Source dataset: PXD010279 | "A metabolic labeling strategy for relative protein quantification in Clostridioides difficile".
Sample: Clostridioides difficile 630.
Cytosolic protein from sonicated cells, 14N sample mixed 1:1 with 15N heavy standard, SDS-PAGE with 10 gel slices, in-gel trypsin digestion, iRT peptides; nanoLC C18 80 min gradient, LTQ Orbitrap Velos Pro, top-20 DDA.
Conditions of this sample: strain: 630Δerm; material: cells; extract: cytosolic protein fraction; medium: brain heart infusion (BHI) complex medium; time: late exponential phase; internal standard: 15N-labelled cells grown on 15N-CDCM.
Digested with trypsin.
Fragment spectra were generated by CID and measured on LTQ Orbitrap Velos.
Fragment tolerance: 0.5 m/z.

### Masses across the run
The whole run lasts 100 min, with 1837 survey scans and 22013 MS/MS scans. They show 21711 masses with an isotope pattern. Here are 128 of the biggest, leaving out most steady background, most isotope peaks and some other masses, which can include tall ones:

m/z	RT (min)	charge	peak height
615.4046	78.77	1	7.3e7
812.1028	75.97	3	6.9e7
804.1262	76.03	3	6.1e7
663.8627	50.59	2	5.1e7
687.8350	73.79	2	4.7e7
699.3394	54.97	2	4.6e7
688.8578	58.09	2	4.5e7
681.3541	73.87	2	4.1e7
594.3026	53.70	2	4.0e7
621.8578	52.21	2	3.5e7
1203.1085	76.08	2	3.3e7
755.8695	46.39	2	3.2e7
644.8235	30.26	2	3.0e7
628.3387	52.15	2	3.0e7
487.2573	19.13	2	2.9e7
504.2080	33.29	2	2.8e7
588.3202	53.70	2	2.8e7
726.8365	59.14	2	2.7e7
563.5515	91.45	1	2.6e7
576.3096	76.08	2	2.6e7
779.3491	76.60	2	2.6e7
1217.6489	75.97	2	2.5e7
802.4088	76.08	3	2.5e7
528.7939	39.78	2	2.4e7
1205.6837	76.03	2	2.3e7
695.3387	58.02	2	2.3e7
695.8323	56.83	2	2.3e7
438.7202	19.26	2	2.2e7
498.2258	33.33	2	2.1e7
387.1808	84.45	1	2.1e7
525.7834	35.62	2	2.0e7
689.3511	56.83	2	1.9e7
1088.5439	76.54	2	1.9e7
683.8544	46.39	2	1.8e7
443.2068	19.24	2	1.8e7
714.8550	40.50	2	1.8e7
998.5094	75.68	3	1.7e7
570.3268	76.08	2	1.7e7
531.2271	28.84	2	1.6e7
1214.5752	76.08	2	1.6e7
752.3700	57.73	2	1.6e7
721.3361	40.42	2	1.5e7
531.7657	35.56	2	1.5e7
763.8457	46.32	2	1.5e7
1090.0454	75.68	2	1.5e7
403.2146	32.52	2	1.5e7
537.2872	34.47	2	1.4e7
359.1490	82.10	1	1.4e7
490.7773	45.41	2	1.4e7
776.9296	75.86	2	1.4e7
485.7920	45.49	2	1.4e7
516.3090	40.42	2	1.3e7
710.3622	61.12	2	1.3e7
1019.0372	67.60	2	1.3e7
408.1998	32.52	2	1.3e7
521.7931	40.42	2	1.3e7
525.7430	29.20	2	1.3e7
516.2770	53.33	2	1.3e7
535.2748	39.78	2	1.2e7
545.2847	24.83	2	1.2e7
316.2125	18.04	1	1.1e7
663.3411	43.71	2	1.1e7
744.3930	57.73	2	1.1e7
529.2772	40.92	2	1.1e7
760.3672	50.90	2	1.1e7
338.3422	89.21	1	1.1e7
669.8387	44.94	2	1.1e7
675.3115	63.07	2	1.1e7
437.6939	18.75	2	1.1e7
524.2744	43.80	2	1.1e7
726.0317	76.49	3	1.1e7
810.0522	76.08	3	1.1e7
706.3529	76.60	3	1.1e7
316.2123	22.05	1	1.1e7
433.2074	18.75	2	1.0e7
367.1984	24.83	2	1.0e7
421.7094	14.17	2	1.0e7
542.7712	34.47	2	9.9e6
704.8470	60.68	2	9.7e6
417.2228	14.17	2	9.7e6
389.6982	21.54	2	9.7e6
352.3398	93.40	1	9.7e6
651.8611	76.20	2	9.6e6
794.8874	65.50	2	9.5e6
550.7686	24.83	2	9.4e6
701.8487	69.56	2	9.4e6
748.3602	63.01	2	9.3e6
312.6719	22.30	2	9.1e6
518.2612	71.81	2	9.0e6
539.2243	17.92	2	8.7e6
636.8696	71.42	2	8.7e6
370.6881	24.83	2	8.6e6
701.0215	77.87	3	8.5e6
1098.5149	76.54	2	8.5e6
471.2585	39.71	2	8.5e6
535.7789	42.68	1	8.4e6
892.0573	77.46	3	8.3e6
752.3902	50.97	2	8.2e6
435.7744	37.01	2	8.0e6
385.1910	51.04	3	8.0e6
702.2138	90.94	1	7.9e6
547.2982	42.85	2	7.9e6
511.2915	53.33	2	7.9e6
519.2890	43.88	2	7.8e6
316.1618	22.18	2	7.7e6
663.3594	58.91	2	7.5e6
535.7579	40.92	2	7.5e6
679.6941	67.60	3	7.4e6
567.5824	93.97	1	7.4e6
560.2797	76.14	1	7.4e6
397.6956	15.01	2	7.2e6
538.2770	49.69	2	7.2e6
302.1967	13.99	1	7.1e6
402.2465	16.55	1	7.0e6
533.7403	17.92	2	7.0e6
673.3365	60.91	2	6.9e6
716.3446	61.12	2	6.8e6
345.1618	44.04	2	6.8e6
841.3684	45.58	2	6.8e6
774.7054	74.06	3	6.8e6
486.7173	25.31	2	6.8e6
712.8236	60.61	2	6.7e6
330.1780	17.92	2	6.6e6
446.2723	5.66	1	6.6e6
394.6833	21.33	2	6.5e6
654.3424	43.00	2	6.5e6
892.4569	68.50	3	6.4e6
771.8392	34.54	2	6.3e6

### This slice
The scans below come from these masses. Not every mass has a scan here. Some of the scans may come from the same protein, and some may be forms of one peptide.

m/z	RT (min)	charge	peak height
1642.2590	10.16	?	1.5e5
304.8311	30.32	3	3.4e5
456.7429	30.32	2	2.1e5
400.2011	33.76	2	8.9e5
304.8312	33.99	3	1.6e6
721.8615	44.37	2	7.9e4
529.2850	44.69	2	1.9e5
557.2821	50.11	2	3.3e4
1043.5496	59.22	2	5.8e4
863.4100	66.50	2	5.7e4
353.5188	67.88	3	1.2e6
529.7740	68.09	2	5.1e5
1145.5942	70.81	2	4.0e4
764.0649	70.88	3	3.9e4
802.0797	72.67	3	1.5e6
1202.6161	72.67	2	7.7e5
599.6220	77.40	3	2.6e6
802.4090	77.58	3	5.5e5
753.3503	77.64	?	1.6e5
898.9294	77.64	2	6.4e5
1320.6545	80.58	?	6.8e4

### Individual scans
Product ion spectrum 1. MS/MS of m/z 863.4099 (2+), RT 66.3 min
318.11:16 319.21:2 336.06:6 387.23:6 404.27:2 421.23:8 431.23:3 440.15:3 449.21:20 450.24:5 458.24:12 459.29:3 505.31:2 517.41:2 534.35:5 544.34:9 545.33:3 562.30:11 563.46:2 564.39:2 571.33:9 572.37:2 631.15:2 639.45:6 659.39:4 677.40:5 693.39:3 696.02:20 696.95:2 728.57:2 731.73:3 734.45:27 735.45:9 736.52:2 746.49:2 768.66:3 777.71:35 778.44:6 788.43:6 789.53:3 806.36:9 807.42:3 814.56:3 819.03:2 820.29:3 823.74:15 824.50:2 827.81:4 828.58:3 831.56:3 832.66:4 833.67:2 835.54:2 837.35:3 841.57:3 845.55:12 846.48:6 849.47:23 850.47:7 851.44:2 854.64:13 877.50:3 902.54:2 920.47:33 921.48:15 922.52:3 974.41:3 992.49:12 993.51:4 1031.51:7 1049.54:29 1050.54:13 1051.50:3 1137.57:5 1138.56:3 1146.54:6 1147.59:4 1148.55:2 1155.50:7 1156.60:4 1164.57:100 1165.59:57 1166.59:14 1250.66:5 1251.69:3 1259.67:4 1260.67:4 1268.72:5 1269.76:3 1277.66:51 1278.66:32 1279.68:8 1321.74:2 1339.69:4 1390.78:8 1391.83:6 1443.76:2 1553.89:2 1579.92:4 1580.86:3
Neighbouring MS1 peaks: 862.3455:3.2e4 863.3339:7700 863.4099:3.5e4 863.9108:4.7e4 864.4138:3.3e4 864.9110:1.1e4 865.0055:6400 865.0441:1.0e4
Putative IDs:
- ATYLIDEADYIACHK - 0.99
From: Pyruvate:ferredoxin oxidoreductase (pfo, Q183B6)
Ion assignments: b3-H2O (318.11), y3 (387.23), a4 (421.23), b4-H2O (431.23), y4-H2O (440.15), b4 (449.21), b4 iso1 (450.24), y4 (458.24), y4 iso1 (459.29), a5 (534.35), b5-H2O (544.34), b5 (562.30), b5 iso1 (563.46), y5 (571.33), y5 iso1 (572.37), y11²⁺ (639.45), b6-H2O (659.39), b6 (677.40), y12²⁺ (696.02), y6 (734.45), y6 iso1 (735.45), y13²⁺ (777.71), a7 (778.44), b7-H2O (788.43), b7-H2O iso1 (789.53), b7 (806.36), b7 iso1 (807.42), y7 (849.47), y7 iso1 (850.47), prec-H2O²⁺ (854.64), b8 (877.50), y8-H2O (902.54), y8 (920.47), y8 iso1 (921.48), b9-H2O (974.41), b9 (992.49), b9 iso1 (993.51), y9-H2O (1031.51), y9 (1049.54), y9 iso1 (1050.54), b10-H2O (1137.57), b10-H2O iso1 (1138.56), y10-H2O (1146.54), b10 (1155.50), b10 iso1 (1156.60), y10 (1164.57), y10 iso1 (1165.59), b11-H2O (1250.66), b11-H2O iso1 (1251.69), y11-H2O (1259.67), y11-NH3 (1260.67), b11 (1268.72), b11 iso1 (1269.76), y11 (1277.66), y11 iso1 (1278.66), b12-H2O (1321.74), b12 (1339.69), y12 (1390.78), y12 iso1 (1391.83), y13 (1553.89)

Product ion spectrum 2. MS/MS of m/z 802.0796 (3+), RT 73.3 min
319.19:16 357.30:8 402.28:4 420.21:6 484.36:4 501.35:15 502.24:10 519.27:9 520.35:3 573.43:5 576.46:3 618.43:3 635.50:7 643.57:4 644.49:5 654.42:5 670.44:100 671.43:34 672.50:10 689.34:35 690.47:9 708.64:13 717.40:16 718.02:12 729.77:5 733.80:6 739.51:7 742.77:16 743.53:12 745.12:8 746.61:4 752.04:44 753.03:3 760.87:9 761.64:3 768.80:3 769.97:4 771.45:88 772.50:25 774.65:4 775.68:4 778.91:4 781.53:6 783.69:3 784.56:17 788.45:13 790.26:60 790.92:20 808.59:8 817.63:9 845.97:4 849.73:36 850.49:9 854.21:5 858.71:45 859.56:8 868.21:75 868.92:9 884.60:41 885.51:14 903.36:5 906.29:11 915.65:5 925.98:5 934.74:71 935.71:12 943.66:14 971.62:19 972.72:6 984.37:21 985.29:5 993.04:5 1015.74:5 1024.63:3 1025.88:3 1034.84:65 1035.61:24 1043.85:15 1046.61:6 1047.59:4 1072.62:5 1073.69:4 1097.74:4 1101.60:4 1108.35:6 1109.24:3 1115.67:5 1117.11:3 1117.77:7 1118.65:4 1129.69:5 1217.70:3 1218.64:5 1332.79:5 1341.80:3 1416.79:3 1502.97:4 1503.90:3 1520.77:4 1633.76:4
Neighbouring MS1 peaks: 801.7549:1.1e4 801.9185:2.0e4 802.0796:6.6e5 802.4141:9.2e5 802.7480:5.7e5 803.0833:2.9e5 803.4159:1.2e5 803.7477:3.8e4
Putative IDs:
- NGFTVGIVDDVTNTSLTPSEPIK - 0.99
From: Pyruvate:ferredoxin oxidoreductase (pfo, Q183B6)
Ion assignments: b3 (319.19), y3 (357.30), b4-H2O (402.28), b4 (420.21), b5-H2O (501.35), b5 (519.27), b5 iso1 (520.35), y5 (573.43), b6 (576.46), y12²⁺ (644.49), y6 (670.44), y6 iso1 (671.43), b7 (689.34), b7 iso1 (690.47), b14-H2O²⁺ (708.64), b14²⁺ (717.40), b15²⁺ (760.87), y7 (771.45), y7 iso1 (772.50), b8 (788.45), b16-H2O²⁺ (808.59), b16²⁺ (817.63), y16²⁺ (858.71), b17²⁺ (868.21), y8 (884.60), y18-H2O²⁺ (934.74), y18²⁺ (943.66), y9 (971.62), y9 iso1 (972.72), y19²⁺ (993.04), b20²⁺ (1024.63), y20-H2O²⁺ (1034.84), y20²⁺ (1043.85), y10 (1072.62), y10 iso1 (1073.69), y21²⁺ (1117.11), b22²⁺ (1129.69), b12 (1218.64), b13 (1332.79), b15 (1520.77), b16 (1633.76)

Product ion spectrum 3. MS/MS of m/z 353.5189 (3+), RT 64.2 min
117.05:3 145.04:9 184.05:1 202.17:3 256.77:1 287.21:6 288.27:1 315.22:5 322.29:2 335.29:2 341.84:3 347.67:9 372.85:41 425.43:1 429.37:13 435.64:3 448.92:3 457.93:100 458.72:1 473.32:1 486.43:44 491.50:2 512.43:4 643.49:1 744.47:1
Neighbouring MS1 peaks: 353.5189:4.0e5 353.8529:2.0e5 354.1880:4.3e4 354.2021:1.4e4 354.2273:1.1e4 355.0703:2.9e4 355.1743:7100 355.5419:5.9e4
Putative IDs:
- SGGITMSHLR - 0.99
From: Pyruvate:ferredoxin oxidoreductase (pfo, Q183B6)
Ion assignments: a2 (117.05), b2 or y2²⁺ (145.04), b3 (202.17), a4 (287.21), b4 (315.22), y5²⁺ (322.29), prec-H2O³⁺ (347.67), y6²⁺ (372.85), y7²⁺ (429.37), y8-H2O²⁺ (448.92), y8²⁺ (457.93), y9²⁺ (486.43), y4 (512.43), y5 (643.49), y6 (744.47)

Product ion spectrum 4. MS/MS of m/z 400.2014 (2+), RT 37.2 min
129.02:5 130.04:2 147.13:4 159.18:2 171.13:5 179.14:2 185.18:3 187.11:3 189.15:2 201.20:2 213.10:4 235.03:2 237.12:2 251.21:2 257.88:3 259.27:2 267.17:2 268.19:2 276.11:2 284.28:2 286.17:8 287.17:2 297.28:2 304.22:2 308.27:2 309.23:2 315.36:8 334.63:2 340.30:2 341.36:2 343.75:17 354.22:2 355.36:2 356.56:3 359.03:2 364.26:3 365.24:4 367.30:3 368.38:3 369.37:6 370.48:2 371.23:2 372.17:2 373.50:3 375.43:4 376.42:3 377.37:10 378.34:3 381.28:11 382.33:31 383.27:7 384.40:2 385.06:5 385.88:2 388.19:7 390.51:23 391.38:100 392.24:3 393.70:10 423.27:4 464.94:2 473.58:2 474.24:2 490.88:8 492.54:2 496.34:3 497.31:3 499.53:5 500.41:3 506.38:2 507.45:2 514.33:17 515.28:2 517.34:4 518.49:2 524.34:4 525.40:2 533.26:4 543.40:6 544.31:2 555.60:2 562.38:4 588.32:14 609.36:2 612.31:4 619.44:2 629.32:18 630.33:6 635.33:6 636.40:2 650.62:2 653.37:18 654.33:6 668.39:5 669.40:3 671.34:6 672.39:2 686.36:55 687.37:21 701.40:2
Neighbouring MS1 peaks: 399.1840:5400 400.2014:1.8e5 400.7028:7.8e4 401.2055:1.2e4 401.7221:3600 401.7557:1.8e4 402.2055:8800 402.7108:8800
Putative IDs:
- IGDHTEK - 0.99
From: Pyruvate:ferredoxin oxidoreductase (pfo, Q183B6)
Ion assignments: y1 (147.13), b2 (171.13), b3-H2O (268.19), b3 (286.17), y5²⁺ (315.36), y6²⁺ (343.75), y3 (377.37), y3 iso1 (378.34), prec-H2O²⁺ (391.38), b4 (423.27), y4 (514.33), y4 iso1 (515.28), b5 (524.34), y5-NH3 (612.31), y5 (629.32), y5 iso1 (630.33), b6-H2O (635.33), b6-H2O iso1 (636.40), b6 (653.37), b6 iso1 (654.33), y6-H2O (668.39), y6 (686.36), y6 iso1 (687.37)

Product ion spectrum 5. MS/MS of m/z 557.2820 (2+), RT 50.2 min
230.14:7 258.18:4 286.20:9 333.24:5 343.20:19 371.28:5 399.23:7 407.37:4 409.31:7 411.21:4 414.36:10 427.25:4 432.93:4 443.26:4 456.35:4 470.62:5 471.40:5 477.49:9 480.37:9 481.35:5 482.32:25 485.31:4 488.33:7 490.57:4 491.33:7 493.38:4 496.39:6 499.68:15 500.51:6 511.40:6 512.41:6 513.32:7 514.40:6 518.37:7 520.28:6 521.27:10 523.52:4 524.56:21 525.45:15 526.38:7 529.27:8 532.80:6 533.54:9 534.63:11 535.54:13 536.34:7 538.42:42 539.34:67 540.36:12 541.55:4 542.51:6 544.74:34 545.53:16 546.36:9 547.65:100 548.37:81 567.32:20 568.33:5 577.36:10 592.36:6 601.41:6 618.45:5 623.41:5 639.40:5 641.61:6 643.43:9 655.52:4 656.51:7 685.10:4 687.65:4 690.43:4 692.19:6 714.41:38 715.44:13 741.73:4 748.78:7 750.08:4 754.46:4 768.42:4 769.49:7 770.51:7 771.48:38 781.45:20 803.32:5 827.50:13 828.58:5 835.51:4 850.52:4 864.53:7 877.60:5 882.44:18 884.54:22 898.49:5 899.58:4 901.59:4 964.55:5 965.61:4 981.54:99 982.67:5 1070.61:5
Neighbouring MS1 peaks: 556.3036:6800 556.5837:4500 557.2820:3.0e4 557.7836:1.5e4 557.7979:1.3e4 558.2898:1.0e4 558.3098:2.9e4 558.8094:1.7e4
Putative IDs:
- NDIKFYTVN - 0.99
From: Pyruvate:ferredoxin oxidoreductase (pfo, Q183B6)
Ion assignments: b2 (230.14), y3 (333.24), b3 (343.20), b4 (471.40), prec-H2O²⁺ (548.37), b5-NH3 (601.41), b5 (618.45), y5 (643.43), y6-NH3 (754.46), y6 (771.48), b6 (781.45), b7-H2O (864.53), b7 (882.44), y7 (884.54), b8-NH3 (964.55), b8 (981.54), b8 iso1 (982.67)

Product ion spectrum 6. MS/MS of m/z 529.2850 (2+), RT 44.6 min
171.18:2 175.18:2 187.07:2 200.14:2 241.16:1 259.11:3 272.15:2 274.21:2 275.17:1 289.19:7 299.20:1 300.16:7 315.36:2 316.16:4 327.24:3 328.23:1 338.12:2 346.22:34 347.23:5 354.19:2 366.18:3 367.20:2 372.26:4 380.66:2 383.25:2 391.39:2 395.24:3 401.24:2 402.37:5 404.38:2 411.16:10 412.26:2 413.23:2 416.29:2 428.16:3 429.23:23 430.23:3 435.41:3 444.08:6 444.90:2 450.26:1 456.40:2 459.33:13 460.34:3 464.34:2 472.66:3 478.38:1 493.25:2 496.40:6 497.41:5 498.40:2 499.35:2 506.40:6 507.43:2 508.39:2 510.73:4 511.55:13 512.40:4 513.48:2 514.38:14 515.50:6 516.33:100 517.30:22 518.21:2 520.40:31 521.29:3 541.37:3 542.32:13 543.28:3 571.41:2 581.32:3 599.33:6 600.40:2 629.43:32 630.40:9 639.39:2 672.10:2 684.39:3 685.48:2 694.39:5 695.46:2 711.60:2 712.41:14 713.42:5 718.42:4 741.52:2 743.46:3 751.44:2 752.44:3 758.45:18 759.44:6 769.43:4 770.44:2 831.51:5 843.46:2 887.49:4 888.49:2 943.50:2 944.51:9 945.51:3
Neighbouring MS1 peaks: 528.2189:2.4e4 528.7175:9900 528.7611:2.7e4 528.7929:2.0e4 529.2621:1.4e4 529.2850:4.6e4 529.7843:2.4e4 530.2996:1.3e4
Putative IDs:
- LGQ(+0.98)EIGLGNR - 0.95
From: Pyruvate:ferredoxin oxidoreductase (pfo, Q183B6)
Ion assignments: b2 (171.18), y2 (289.19), b3 (300.16), y3 (346.22), a4 (401.24), b4-H2O (411.16), b4 (429.23), b4 iso1 (430.23), y4 (459.33), y4 iso1 (460.34), a5 (514.38), y5 (516.33), y5 iso1 (517.30), prec-H2O²⁺ (520.40), b5 (542.32), b5 iso1 (543.28), b6-H2O (581.32), b6 (599.33), b6 iso1 (600.40), y6 (629.43), y6 iso1 (630.40), a7 (684.39), b7-H2O (694.39), b7 (712.41), b7 iso1 (713.42), b8-H2O (751.44), b8-NH3 (752.44), y7 (758.45), y7 iso1 (759.44), b8 (769.43), b8 iso1 (770.44), y8 (887.49), y8 iso1 (888.49), y9 (944.51), y9 iso1 (945.51)

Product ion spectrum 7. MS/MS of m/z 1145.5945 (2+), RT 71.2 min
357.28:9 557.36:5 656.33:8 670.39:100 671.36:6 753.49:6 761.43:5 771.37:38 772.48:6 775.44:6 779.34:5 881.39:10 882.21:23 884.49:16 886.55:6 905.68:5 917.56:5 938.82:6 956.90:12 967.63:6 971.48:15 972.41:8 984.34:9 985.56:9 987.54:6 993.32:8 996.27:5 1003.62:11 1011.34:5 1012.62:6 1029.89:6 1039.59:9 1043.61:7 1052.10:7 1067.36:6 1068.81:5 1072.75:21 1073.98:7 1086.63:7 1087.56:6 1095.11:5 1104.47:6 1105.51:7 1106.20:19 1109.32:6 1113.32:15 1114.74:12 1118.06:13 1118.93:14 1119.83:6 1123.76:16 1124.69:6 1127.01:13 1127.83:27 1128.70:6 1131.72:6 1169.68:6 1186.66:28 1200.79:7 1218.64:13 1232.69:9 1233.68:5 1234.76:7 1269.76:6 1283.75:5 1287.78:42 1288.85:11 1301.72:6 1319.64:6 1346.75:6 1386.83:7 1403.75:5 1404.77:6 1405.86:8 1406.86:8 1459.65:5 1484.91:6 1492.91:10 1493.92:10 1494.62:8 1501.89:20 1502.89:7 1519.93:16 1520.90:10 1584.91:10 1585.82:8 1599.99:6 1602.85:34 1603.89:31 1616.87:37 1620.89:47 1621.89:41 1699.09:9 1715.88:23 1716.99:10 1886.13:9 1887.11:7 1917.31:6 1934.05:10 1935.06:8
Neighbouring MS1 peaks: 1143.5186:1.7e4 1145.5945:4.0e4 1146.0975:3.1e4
Against scan 2, this peptide measures about 114.04 Da lighter. Recurring here: scan 2's y3, y6, y7, y8, y9, y10 and y20²⁺. Moved by the same mass: scan 2's b12 to 1104.47 (b11 here), b13 to 1218.64 (b12 here), b16 to 1519.93 (b15 here).
Putative IDs:
- GFTVGIVDDVTNTSLTPSEPIK - 0.99
From: Pyruvate:ferredoxin oxidoreductase (pfo, Q183B6)
Ion assignments: y3 (357.28), b6-H2O (557.36), b7-H2O (656.33), y6 (670.39), y6 iso1 (671.36), y7-H2O (753.49), a8 (761.43), y7 (771.37), y7 iso1 (772.48), y8 (884.49), b9-H2O (886.55), y9 (971.48), y9 iso1 (972.41), y19-H2O²⁺ (984.34), b10-H2O (985.56), b10 (1003.62), y20²⁺ (1043.61), y10 (1072.75), b11-H2O (1086.63), b11-H2O iso1 (1087.56), b11 (1104.47), y11-NH3 (1169.68), y11 (1186.66), b12-H2O (1200.79), b12 (1218.64), y12-H2O (1269.76), y12 (1287.78), y12 iso1 (1288.85), b13-H2O (1301.72), b13 (1319.64), y13 (1386.83), y14-NH3 (1484.91), y14 (1501.89), b15 (1519.93), b15 iso1 (1520.90), b16-H2O (1602.85), b16-H2O iso1 (1603.89), y15 (1616.87), b16 (1620.89), b16 iso1 (1621.89), y16 (1715.88), y16 iso1 (1716.99), y18 (1886.13), y18 iso1 (1887.11), b19 (1934.05), b19 iso1 (1935.06)

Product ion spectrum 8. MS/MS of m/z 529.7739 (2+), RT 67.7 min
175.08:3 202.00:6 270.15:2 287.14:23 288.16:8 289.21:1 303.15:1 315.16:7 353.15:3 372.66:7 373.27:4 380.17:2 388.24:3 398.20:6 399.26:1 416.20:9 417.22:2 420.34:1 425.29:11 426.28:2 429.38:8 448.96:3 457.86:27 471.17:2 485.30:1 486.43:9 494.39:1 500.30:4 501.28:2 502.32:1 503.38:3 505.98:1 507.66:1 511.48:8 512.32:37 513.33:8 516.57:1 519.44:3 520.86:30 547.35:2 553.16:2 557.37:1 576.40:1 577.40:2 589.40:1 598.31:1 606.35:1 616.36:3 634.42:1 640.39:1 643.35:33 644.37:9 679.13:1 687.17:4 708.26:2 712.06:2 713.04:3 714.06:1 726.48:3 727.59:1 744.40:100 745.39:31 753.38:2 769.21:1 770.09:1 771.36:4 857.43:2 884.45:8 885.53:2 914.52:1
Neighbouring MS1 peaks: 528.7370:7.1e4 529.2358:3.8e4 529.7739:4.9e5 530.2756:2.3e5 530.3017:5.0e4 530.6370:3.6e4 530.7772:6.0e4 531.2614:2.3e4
Same neutral mass as scan 3, at another charge, but 3 min later. Shared peaks include that scan's b4, y4, y5, y6, y6²⁺, y7²⁺, y8²⁺ and y9²⁺.
Putative IDs:
- SGGITMSHLR - 0.99
From: Pyruvate:ferredoxin oxidoreductase (pfo, Q183B6)
Ion assignments: y1 (175.08), b3 (202.00), a4 (287.14), b4 (315.16), y6²⁺ (372.66), a5 (388.24), b5-H2O (398.20), b5-H2O iso1 (399.26), b5 (416.20), b5 iso1 (417.22), y3 (425.29), y3 iso1 (426.28), y7²⁺ (429.38), y8²⁺ (457.86), y9²⁺ (486.43), y4 (512.32), y4 iso1 (513.33), prec-H2O²⁺ (520.86), b6 (547.35), b7-H2O (616.36), y5 (643.35), y5 iso1 (644.37), y6-H2O (726.48), y6-H2O iso1 (727.59), y6 (744.40), y6 iso1 (745.39), b8 (771.36), y7 (857.43), b9 (884.45), b9 iso1 (885.53)

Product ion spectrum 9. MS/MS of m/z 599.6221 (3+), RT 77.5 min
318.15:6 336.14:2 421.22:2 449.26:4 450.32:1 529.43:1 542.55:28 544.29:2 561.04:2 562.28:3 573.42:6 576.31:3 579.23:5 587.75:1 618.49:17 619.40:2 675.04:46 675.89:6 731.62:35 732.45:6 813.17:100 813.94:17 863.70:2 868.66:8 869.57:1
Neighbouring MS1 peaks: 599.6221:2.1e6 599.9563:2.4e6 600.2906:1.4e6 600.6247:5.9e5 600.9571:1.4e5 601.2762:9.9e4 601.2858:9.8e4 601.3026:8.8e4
Relative to scan 1, this peptide measures about 71.04 Da heavier. The peaks in common include that scan's b4 and b5. Moved by the same mass, divided by the ion's charge: that scan's y11²⁺ to 675.04, y12²⁺ to 731.62, y13²⁺ to 813.17.
Putative IDs:
- ATYLIDEADYIAC(+71.04)HK - 0.99
From: Pyruvate:ferredoxin oxidoreductase (pfo, Q183B6)
Ion assignments: b3-H2O (318.15), b3 (336.14), a4 (421.22), b4 (449.26), b4 iso1 (450.32), y13³⁺ (542.55), y9²⁺ (561.04), b5 (562.28), y10²⁺ (618.49), y11²⁺ (675.04), y12²⁺ (731.62), y13²⁺ (813.17), y14²⁺ (863.70)

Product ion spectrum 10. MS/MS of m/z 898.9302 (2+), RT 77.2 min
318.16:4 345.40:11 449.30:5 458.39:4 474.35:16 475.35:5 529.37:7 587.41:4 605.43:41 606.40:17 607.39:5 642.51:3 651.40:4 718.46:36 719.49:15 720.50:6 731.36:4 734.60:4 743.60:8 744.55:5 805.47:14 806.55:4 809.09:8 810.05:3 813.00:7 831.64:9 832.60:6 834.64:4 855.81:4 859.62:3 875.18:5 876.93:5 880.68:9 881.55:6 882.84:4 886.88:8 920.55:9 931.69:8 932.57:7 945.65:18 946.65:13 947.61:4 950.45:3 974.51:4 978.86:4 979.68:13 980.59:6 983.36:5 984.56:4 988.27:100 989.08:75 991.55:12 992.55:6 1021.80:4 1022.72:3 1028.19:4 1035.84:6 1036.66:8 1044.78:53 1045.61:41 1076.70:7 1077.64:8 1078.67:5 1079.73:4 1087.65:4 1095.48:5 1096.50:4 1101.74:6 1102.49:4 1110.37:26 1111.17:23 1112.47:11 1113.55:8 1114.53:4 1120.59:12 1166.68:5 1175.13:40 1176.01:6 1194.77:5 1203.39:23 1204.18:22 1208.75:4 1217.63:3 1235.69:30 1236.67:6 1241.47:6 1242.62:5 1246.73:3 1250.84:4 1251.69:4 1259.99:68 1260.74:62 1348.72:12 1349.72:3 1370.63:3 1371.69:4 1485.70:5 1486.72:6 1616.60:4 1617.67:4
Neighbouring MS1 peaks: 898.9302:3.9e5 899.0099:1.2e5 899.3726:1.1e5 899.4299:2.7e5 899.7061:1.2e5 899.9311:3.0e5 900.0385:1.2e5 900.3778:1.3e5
Relative to scan 1, the neutral mass is about 71.04 Da heavier. Recurring here: scan 1's b4 and b9. Shifted by that mass: that scan's y3 to 458.39, y4 to 529.37, y5 to 642.51, y6 to 805.47, y7 to 920.55.
Putative IDs:
- ATYLIDEADYIAC(+71.04)HK - 0.90
From: Pyruvate:ferredoxin oxidoreductase (pfo, Q183B6)
Ion assignments: b3-H2O (318.16), b4 (449.30), y3 (458.39), y4 (529.37), y5 (642.51), y6 (805.47), y13²⁺ (813.00), y7 (920.55), y8 (991.55), b9 (992.55), y9-H2O (1102.49), y9 (1120.59), y10-H2O (1217.63), y10 (1235.69), y10 iso1 (1236.67), y11 (1348.72), y11 iso1 (1349.72)

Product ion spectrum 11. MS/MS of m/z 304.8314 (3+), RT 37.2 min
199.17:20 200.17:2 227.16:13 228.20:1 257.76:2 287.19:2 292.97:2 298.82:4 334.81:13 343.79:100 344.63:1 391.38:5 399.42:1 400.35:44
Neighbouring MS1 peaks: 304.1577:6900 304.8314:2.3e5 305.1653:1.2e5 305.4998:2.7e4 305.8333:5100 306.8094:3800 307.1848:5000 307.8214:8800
Putative IDs:
- IIGDHTEK - 0.90
From: Pyruvate:ferredoxin oxidoreductase (pfo, Q183B6)
Ion assignments: a2 (199.17), b2 (227.16), prec-H2O³⁺ (298.82), y6-H2O²⁺ (334.81), y6²⁺ (343.79), y7-H2O²⁺ (391.38), y7²⁺ (400.35)

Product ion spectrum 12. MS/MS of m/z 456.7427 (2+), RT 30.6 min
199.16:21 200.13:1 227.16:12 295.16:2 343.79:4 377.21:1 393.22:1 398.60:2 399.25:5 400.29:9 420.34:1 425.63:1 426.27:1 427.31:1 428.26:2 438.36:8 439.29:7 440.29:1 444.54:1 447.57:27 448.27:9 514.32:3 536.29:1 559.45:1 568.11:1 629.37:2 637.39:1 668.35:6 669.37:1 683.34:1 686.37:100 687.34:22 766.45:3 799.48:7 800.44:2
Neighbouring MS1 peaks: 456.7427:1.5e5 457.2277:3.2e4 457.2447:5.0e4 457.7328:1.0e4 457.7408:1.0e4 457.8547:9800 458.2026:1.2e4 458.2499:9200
The same neutral mass as scan 11, in a different charge state, but 7 min earlier. Shared peaks include scan 11's b2, y6²⁺ and y7²⁺.
Putative IDs:
- IIGDHTEK - 0.99
From: Pyruvate:ferredoxin oxidoreductase (pfo, Q183B6)
Ion assignments: a2 (199.16), b2 (227.16), y6²⁺ (343.79), b4 (399.25), y7²⁺ (400.29), prec-H2O²⁺ (447.57), y4 (514.32), b6 (637.39), y6-H2O (668.35), y6 (686.37), y6 iso1 (687.34), b7 (766.45), y7 (799.48), y7 iso1 (800.44)

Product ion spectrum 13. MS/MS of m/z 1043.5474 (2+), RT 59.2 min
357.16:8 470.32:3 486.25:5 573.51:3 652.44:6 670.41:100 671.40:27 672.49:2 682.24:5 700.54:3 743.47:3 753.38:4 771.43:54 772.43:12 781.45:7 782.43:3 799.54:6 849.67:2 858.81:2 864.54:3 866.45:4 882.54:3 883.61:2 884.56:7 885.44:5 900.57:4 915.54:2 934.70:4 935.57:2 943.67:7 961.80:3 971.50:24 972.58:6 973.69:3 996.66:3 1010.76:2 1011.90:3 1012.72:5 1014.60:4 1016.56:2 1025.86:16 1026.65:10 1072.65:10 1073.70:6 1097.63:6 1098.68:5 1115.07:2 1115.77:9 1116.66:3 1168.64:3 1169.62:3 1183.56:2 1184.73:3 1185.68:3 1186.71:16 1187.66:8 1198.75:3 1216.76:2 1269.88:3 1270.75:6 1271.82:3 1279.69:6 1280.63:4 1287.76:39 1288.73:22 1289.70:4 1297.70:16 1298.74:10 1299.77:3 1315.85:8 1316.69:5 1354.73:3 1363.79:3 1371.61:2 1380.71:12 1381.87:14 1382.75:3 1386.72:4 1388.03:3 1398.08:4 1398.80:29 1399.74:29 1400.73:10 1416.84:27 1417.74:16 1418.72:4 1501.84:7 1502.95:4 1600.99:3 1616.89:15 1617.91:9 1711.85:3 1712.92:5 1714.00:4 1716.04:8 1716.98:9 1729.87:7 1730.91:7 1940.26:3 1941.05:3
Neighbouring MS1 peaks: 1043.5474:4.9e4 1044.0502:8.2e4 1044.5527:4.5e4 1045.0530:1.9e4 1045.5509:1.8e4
Compared with scan 7, this peptide measures about 204.09 Da lighter. Shared peaks include that scan's y8, y9, y10, y11, y12, y14, y15 and y16. Moved by the same mass: scan 7's b10 to 799.54 (b8 here), b11 to 900.57 (b9 here), b12 to 1014.60 (b10 here), b13 to 1115.77 (b11 here), b15 to 1315.85 (b13 here).
Putative IDs:
- TVGIVDDVTNTSLTPSEPIK - 0.99
From: Pyruvate:ferredoxin oxidoreductase (pfo, Q183B6)
Ion assignments: b5 (470.32), y4 (486.25), y5 (573.51), y6-H2O (652.44), y6 (670.41), y6 iso1 (671.40), b7 (700.54), y7 (771.43), y7 iso1 (772.43), b8-H2O (781.45), b8 (799.54), b9-H2O (882.54), b9-H2O iso1 (883.61), y8 (884.56), y8 iso1 (885.44), b9 (900.57), y18²⁺ (943.67), y9 (971.50), y9 iso1 (972.58), b10-H2O (996.66), b10 (1014.60), y10 (1072.65), y10 iso1 (1073.70), b11-H2O (1097.63), b11 (1115.77), b11 iso1 (1116.66), y11-H2O (1168.64), y11-NH3 (1169.62), b12-H2O (1184.73), y11 (1186.71), y11 iso1 (1187.66), y12-NH3 (1270.75), y12-NH3 iso1 (1271.82), y12 (1287.76), y12 iso1 (1288.73), b13-H2O (1297.70), b13 (1315.85), b13 iso1 (1316.69), b14-H2O (1398.80), b14 (1416.84), b14 iso1 (1417.74), y14 (1501.84), y14 iso1 (1502.95), b16 (1600.99), y15 (1616.89), y15 iso1 (1617.91), b17-H2O (1711.85), b17-NH3 (1712.92), b17-NH3 iso1 (1714.00), y16 (1716.04), y16 iso1 (1716.98), b17 (1729.87), b17 iso1 (1730.91)

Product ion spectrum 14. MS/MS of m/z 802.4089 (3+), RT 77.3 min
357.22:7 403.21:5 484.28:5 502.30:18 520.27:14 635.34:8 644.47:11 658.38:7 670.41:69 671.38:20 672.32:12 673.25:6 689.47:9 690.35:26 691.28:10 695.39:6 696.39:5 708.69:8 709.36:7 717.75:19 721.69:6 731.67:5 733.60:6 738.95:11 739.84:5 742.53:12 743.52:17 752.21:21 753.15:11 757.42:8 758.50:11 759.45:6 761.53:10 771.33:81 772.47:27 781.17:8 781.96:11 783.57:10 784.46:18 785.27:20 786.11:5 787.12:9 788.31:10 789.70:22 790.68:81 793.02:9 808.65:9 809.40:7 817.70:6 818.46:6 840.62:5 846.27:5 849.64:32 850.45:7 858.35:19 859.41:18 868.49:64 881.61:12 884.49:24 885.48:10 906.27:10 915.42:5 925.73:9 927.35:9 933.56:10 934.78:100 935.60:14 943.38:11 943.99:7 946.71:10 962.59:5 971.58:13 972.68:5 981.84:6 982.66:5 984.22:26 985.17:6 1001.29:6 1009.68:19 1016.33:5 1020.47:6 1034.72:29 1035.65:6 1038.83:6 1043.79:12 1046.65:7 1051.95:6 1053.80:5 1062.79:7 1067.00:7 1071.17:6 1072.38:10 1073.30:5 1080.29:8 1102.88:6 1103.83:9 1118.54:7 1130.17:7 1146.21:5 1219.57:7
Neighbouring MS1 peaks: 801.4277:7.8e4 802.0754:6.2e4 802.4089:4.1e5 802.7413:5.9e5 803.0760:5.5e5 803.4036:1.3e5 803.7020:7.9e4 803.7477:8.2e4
Against scan 2, the neutral mass is about 0.99 Da heavier. Shared peaks include scan 2's b22²⁺, y3, y6, y7, y8, y9, y12²⁺ and y20²⁺.
Putative IDs:
- N(+0.98)GFTVGIVDDVTNTSLTPSEPIK - 0.98
From: Pyruvate:ferredoxin oxidoreductase (pfo, Q183B6)
Ion assignments: y3 (357.22), b4-H2O (403.21), b5-H2O (502.30), b5 (520.27), y12²⁺ (644.47), y6 (670.41), y6 iso1 (671.38), b7 (690.35), b7 iso1 (691.28), b15²⁺ (761.53), y7 (771.33), y7 iso1 (772.47), y16-H2O²⁺ (849.64), b17²⁺ (868.49), y8 (884.49), y8 iso1 (885.48), y9 (971.58), y9 iso1 (972.68), y20²⁺ (1043.79), b11 (1118.54), b22²⁺ (1130.17), b12 (1219.57)

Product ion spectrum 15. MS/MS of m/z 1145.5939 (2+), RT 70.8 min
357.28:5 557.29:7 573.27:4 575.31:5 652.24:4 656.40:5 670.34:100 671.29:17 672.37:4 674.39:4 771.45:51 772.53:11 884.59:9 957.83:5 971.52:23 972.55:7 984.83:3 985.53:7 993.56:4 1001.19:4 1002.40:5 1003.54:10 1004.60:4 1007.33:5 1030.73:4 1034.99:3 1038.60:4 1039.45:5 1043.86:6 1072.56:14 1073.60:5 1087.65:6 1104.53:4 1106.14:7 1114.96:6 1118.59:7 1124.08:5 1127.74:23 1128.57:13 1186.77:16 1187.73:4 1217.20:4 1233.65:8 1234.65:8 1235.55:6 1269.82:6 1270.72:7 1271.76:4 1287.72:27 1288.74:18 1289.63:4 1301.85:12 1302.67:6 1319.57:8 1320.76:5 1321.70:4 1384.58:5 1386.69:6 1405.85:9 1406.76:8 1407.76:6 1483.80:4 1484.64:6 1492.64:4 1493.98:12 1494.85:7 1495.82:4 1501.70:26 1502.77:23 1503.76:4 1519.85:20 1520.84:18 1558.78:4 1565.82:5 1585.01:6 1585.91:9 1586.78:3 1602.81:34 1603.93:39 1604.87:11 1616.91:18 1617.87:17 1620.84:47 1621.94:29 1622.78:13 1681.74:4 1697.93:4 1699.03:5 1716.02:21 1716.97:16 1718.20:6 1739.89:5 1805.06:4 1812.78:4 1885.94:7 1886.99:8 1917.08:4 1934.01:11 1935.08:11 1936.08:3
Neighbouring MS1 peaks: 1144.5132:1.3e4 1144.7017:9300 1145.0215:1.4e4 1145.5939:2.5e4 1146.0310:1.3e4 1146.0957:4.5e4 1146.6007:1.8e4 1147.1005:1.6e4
Same precursor as scan 7 and at about the same time. Shared peaks include that scan's y10, y11, y12, y13, y14, y15, y16 and y18.
Putative IDs:
- GFTVGIVDDVTNTSLTPSEPIK - 0.99
From: Pyruvate:ferredoxin oxidoreductase (pfo, Q183B6)
Ion assignments: y3 (357.28), b6-H2O (557.29), y5 (573.27), b6 (575.31), b7-H2O (656.40), y6 (670.34), y6 iso1 (671.29), b7 (674.39), y7 (771.45), y7 iso1 (772.53), y8 (884.59), y9 (971.52), y9 iso1 (972.55), b10-H2O (985.53), b10 (1003.54), b10 iso1 (1004.60), y10 (1072.56), y10 iso1 (1073.60), b11 (1104.53), y11 (1186.77), y11 iso1 (1187.73), y12-H2O (1269.82), y12-NH3 (1270.72), y12-NH3 iso1 (1271.76), y12 (1287.72), y12 iso1 (1288.74), b13-H2O (1301.85), b13 (1319.57), b13 iso1 (1320.76), y13 (1386.69), y14-H2O (1483.80), y14 (1501.70), b15 (1519.85), b15 iso1 (1520.84), b16-H2O (1602.81), b16-NH3 (1603.93), b16-NH3 iso1 (1604.87), y15 (1616.91), y15 iso1 (1617.87), b16 (1620.84), b16 iso1 (1621.94), y16-H2O (1697.93), y16 (1716.02), y16 iso1 (1716.97), b18 (1805.06), y18 (1885.94), y18 iso1 (1886.99), b19-NH3 (1917.08), b19 (1934.01), b19 iso1 (1935.08)

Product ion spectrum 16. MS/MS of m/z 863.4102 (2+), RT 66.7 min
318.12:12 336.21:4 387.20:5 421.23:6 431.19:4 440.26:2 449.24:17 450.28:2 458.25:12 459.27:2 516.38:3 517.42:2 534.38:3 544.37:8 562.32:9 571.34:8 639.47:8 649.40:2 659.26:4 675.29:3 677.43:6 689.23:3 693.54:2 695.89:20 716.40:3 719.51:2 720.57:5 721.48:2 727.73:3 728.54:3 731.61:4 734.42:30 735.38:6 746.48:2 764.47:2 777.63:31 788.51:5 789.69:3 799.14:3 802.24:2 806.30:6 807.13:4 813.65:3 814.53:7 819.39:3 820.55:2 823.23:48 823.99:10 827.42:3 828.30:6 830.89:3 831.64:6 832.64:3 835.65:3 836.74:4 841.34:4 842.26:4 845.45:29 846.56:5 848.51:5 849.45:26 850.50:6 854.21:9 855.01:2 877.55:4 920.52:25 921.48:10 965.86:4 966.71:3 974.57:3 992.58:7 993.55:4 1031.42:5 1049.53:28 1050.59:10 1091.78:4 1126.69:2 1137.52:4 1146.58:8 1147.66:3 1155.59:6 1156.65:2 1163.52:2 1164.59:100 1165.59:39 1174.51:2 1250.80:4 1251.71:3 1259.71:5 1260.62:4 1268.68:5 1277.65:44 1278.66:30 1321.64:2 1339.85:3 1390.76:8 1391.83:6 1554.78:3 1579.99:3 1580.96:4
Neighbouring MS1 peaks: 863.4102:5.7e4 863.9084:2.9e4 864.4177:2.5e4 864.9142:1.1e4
Same precursor as scan 1 and at about the same time. The peaks in common include that scan's y8, y9, y10, y11, y11²⁺, y12, y12²⁺ and y13²⁺.
Putative IDs:
- ATYLIDEADYIACHK - 0.99
From: Pyruvate:ferredoxin oxidoreductase (pfo, Q183B6)
Ion assignments: b3-H2O (318.12), b3 (336.21), y3 (387.20), a4 (421.23), b4-H2O (431.19), y4-H2O (440.26), b4 (449.24), b4 iso1 (450.28), y4 (458.25), y4 iso1 (459.27), a5 (534.38), b5-H2O (544.37), b5 (562.32), y5 (571.34), y11²⁺ (639.47), a6 (649.40), b6 (677.43), y12²⁺ (695.89), y6-H2O (716.40), y6 (734.42), y6 iso1 (735.38), y13²⁺ (777.63), b7-H2O (788.51), y7 (849.45), y7 iso1 (850.50), prec-H2O²⁺ (854.21), b8 (877.55), y8 (920.52), y8 iso1 (921.48), b9-H2O (974.57), b9 (992.58), b9 iso1 (993.55), y9-H2O (1031.42), y9 (1049.53), y9 iso1 (1050.59), b10-H2O (1137.52), y10-H2O (1146.58), y10-H2O iso1 (1147.66), b10 (1155.59), b10 iso1 (1156.65), y10 (1164.59), y10 iso1 (1165.59), y11-H2O (1259.71), b11 (1268.68), y11 (1277.65), y11 iso1 (1278.66), b12-H2O (1321.64), y12 (1390.76), y12 iso1 (1391.83)

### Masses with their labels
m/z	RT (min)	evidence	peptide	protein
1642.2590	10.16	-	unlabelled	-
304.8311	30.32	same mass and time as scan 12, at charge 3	IIGDHTEK	pfo
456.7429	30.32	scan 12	IIGDHTEK	pfo
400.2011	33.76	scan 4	IGDHTEK	pfo
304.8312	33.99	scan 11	IIGDHTEK	pfo
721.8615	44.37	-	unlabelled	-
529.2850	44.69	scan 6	LGQ(+0.98)EIGLGNR	pfo
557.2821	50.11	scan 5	NDIKFYTVN	pfo
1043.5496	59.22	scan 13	TVGIVDDVTNTSLTPSEPIK	pfo
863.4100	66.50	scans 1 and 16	ATYLIDEADYIACHK	pfo
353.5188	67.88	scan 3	SGGITMSHLR	pfo
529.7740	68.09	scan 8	SGGITMSHLR	pfo
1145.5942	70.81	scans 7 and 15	GFTVGIVDDVTNTSLTPSEPIK	pfo
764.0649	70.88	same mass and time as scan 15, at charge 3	GFTVGIVDDVTNTSLTPSEPIK	pfo
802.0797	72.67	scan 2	NGFTVGIVDDVTNTSLTPSEPIK	pfo
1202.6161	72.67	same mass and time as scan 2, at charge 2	NGFTVGIVDDVTNTSLTPSEPIK	pfo
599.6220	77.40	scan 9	ATYLIDEADYIAC(+71.04)HK	pfo
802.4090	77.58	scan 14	N(+0.98)GFTVGIVDDVTNTSLTPSEPIK	pfo
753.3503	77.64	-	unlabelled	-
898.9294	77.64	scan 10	ATYLIDEADYIAC(+71.04)HK	pfo
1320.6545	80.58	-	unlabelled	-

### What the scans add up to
- Scans 1, 2, 3, 4, 5, 6, 7, 8, 9, 10, 11, 12, 13, 14, 15 and 16: 9 peptides of Pyruvate:ferredoxin oxidoreductase (pfo, Q183B6). These scans cover residues 388-410, 439-446, 459-468, 476-490, 535-543 and 547-556 of its 1179 residues.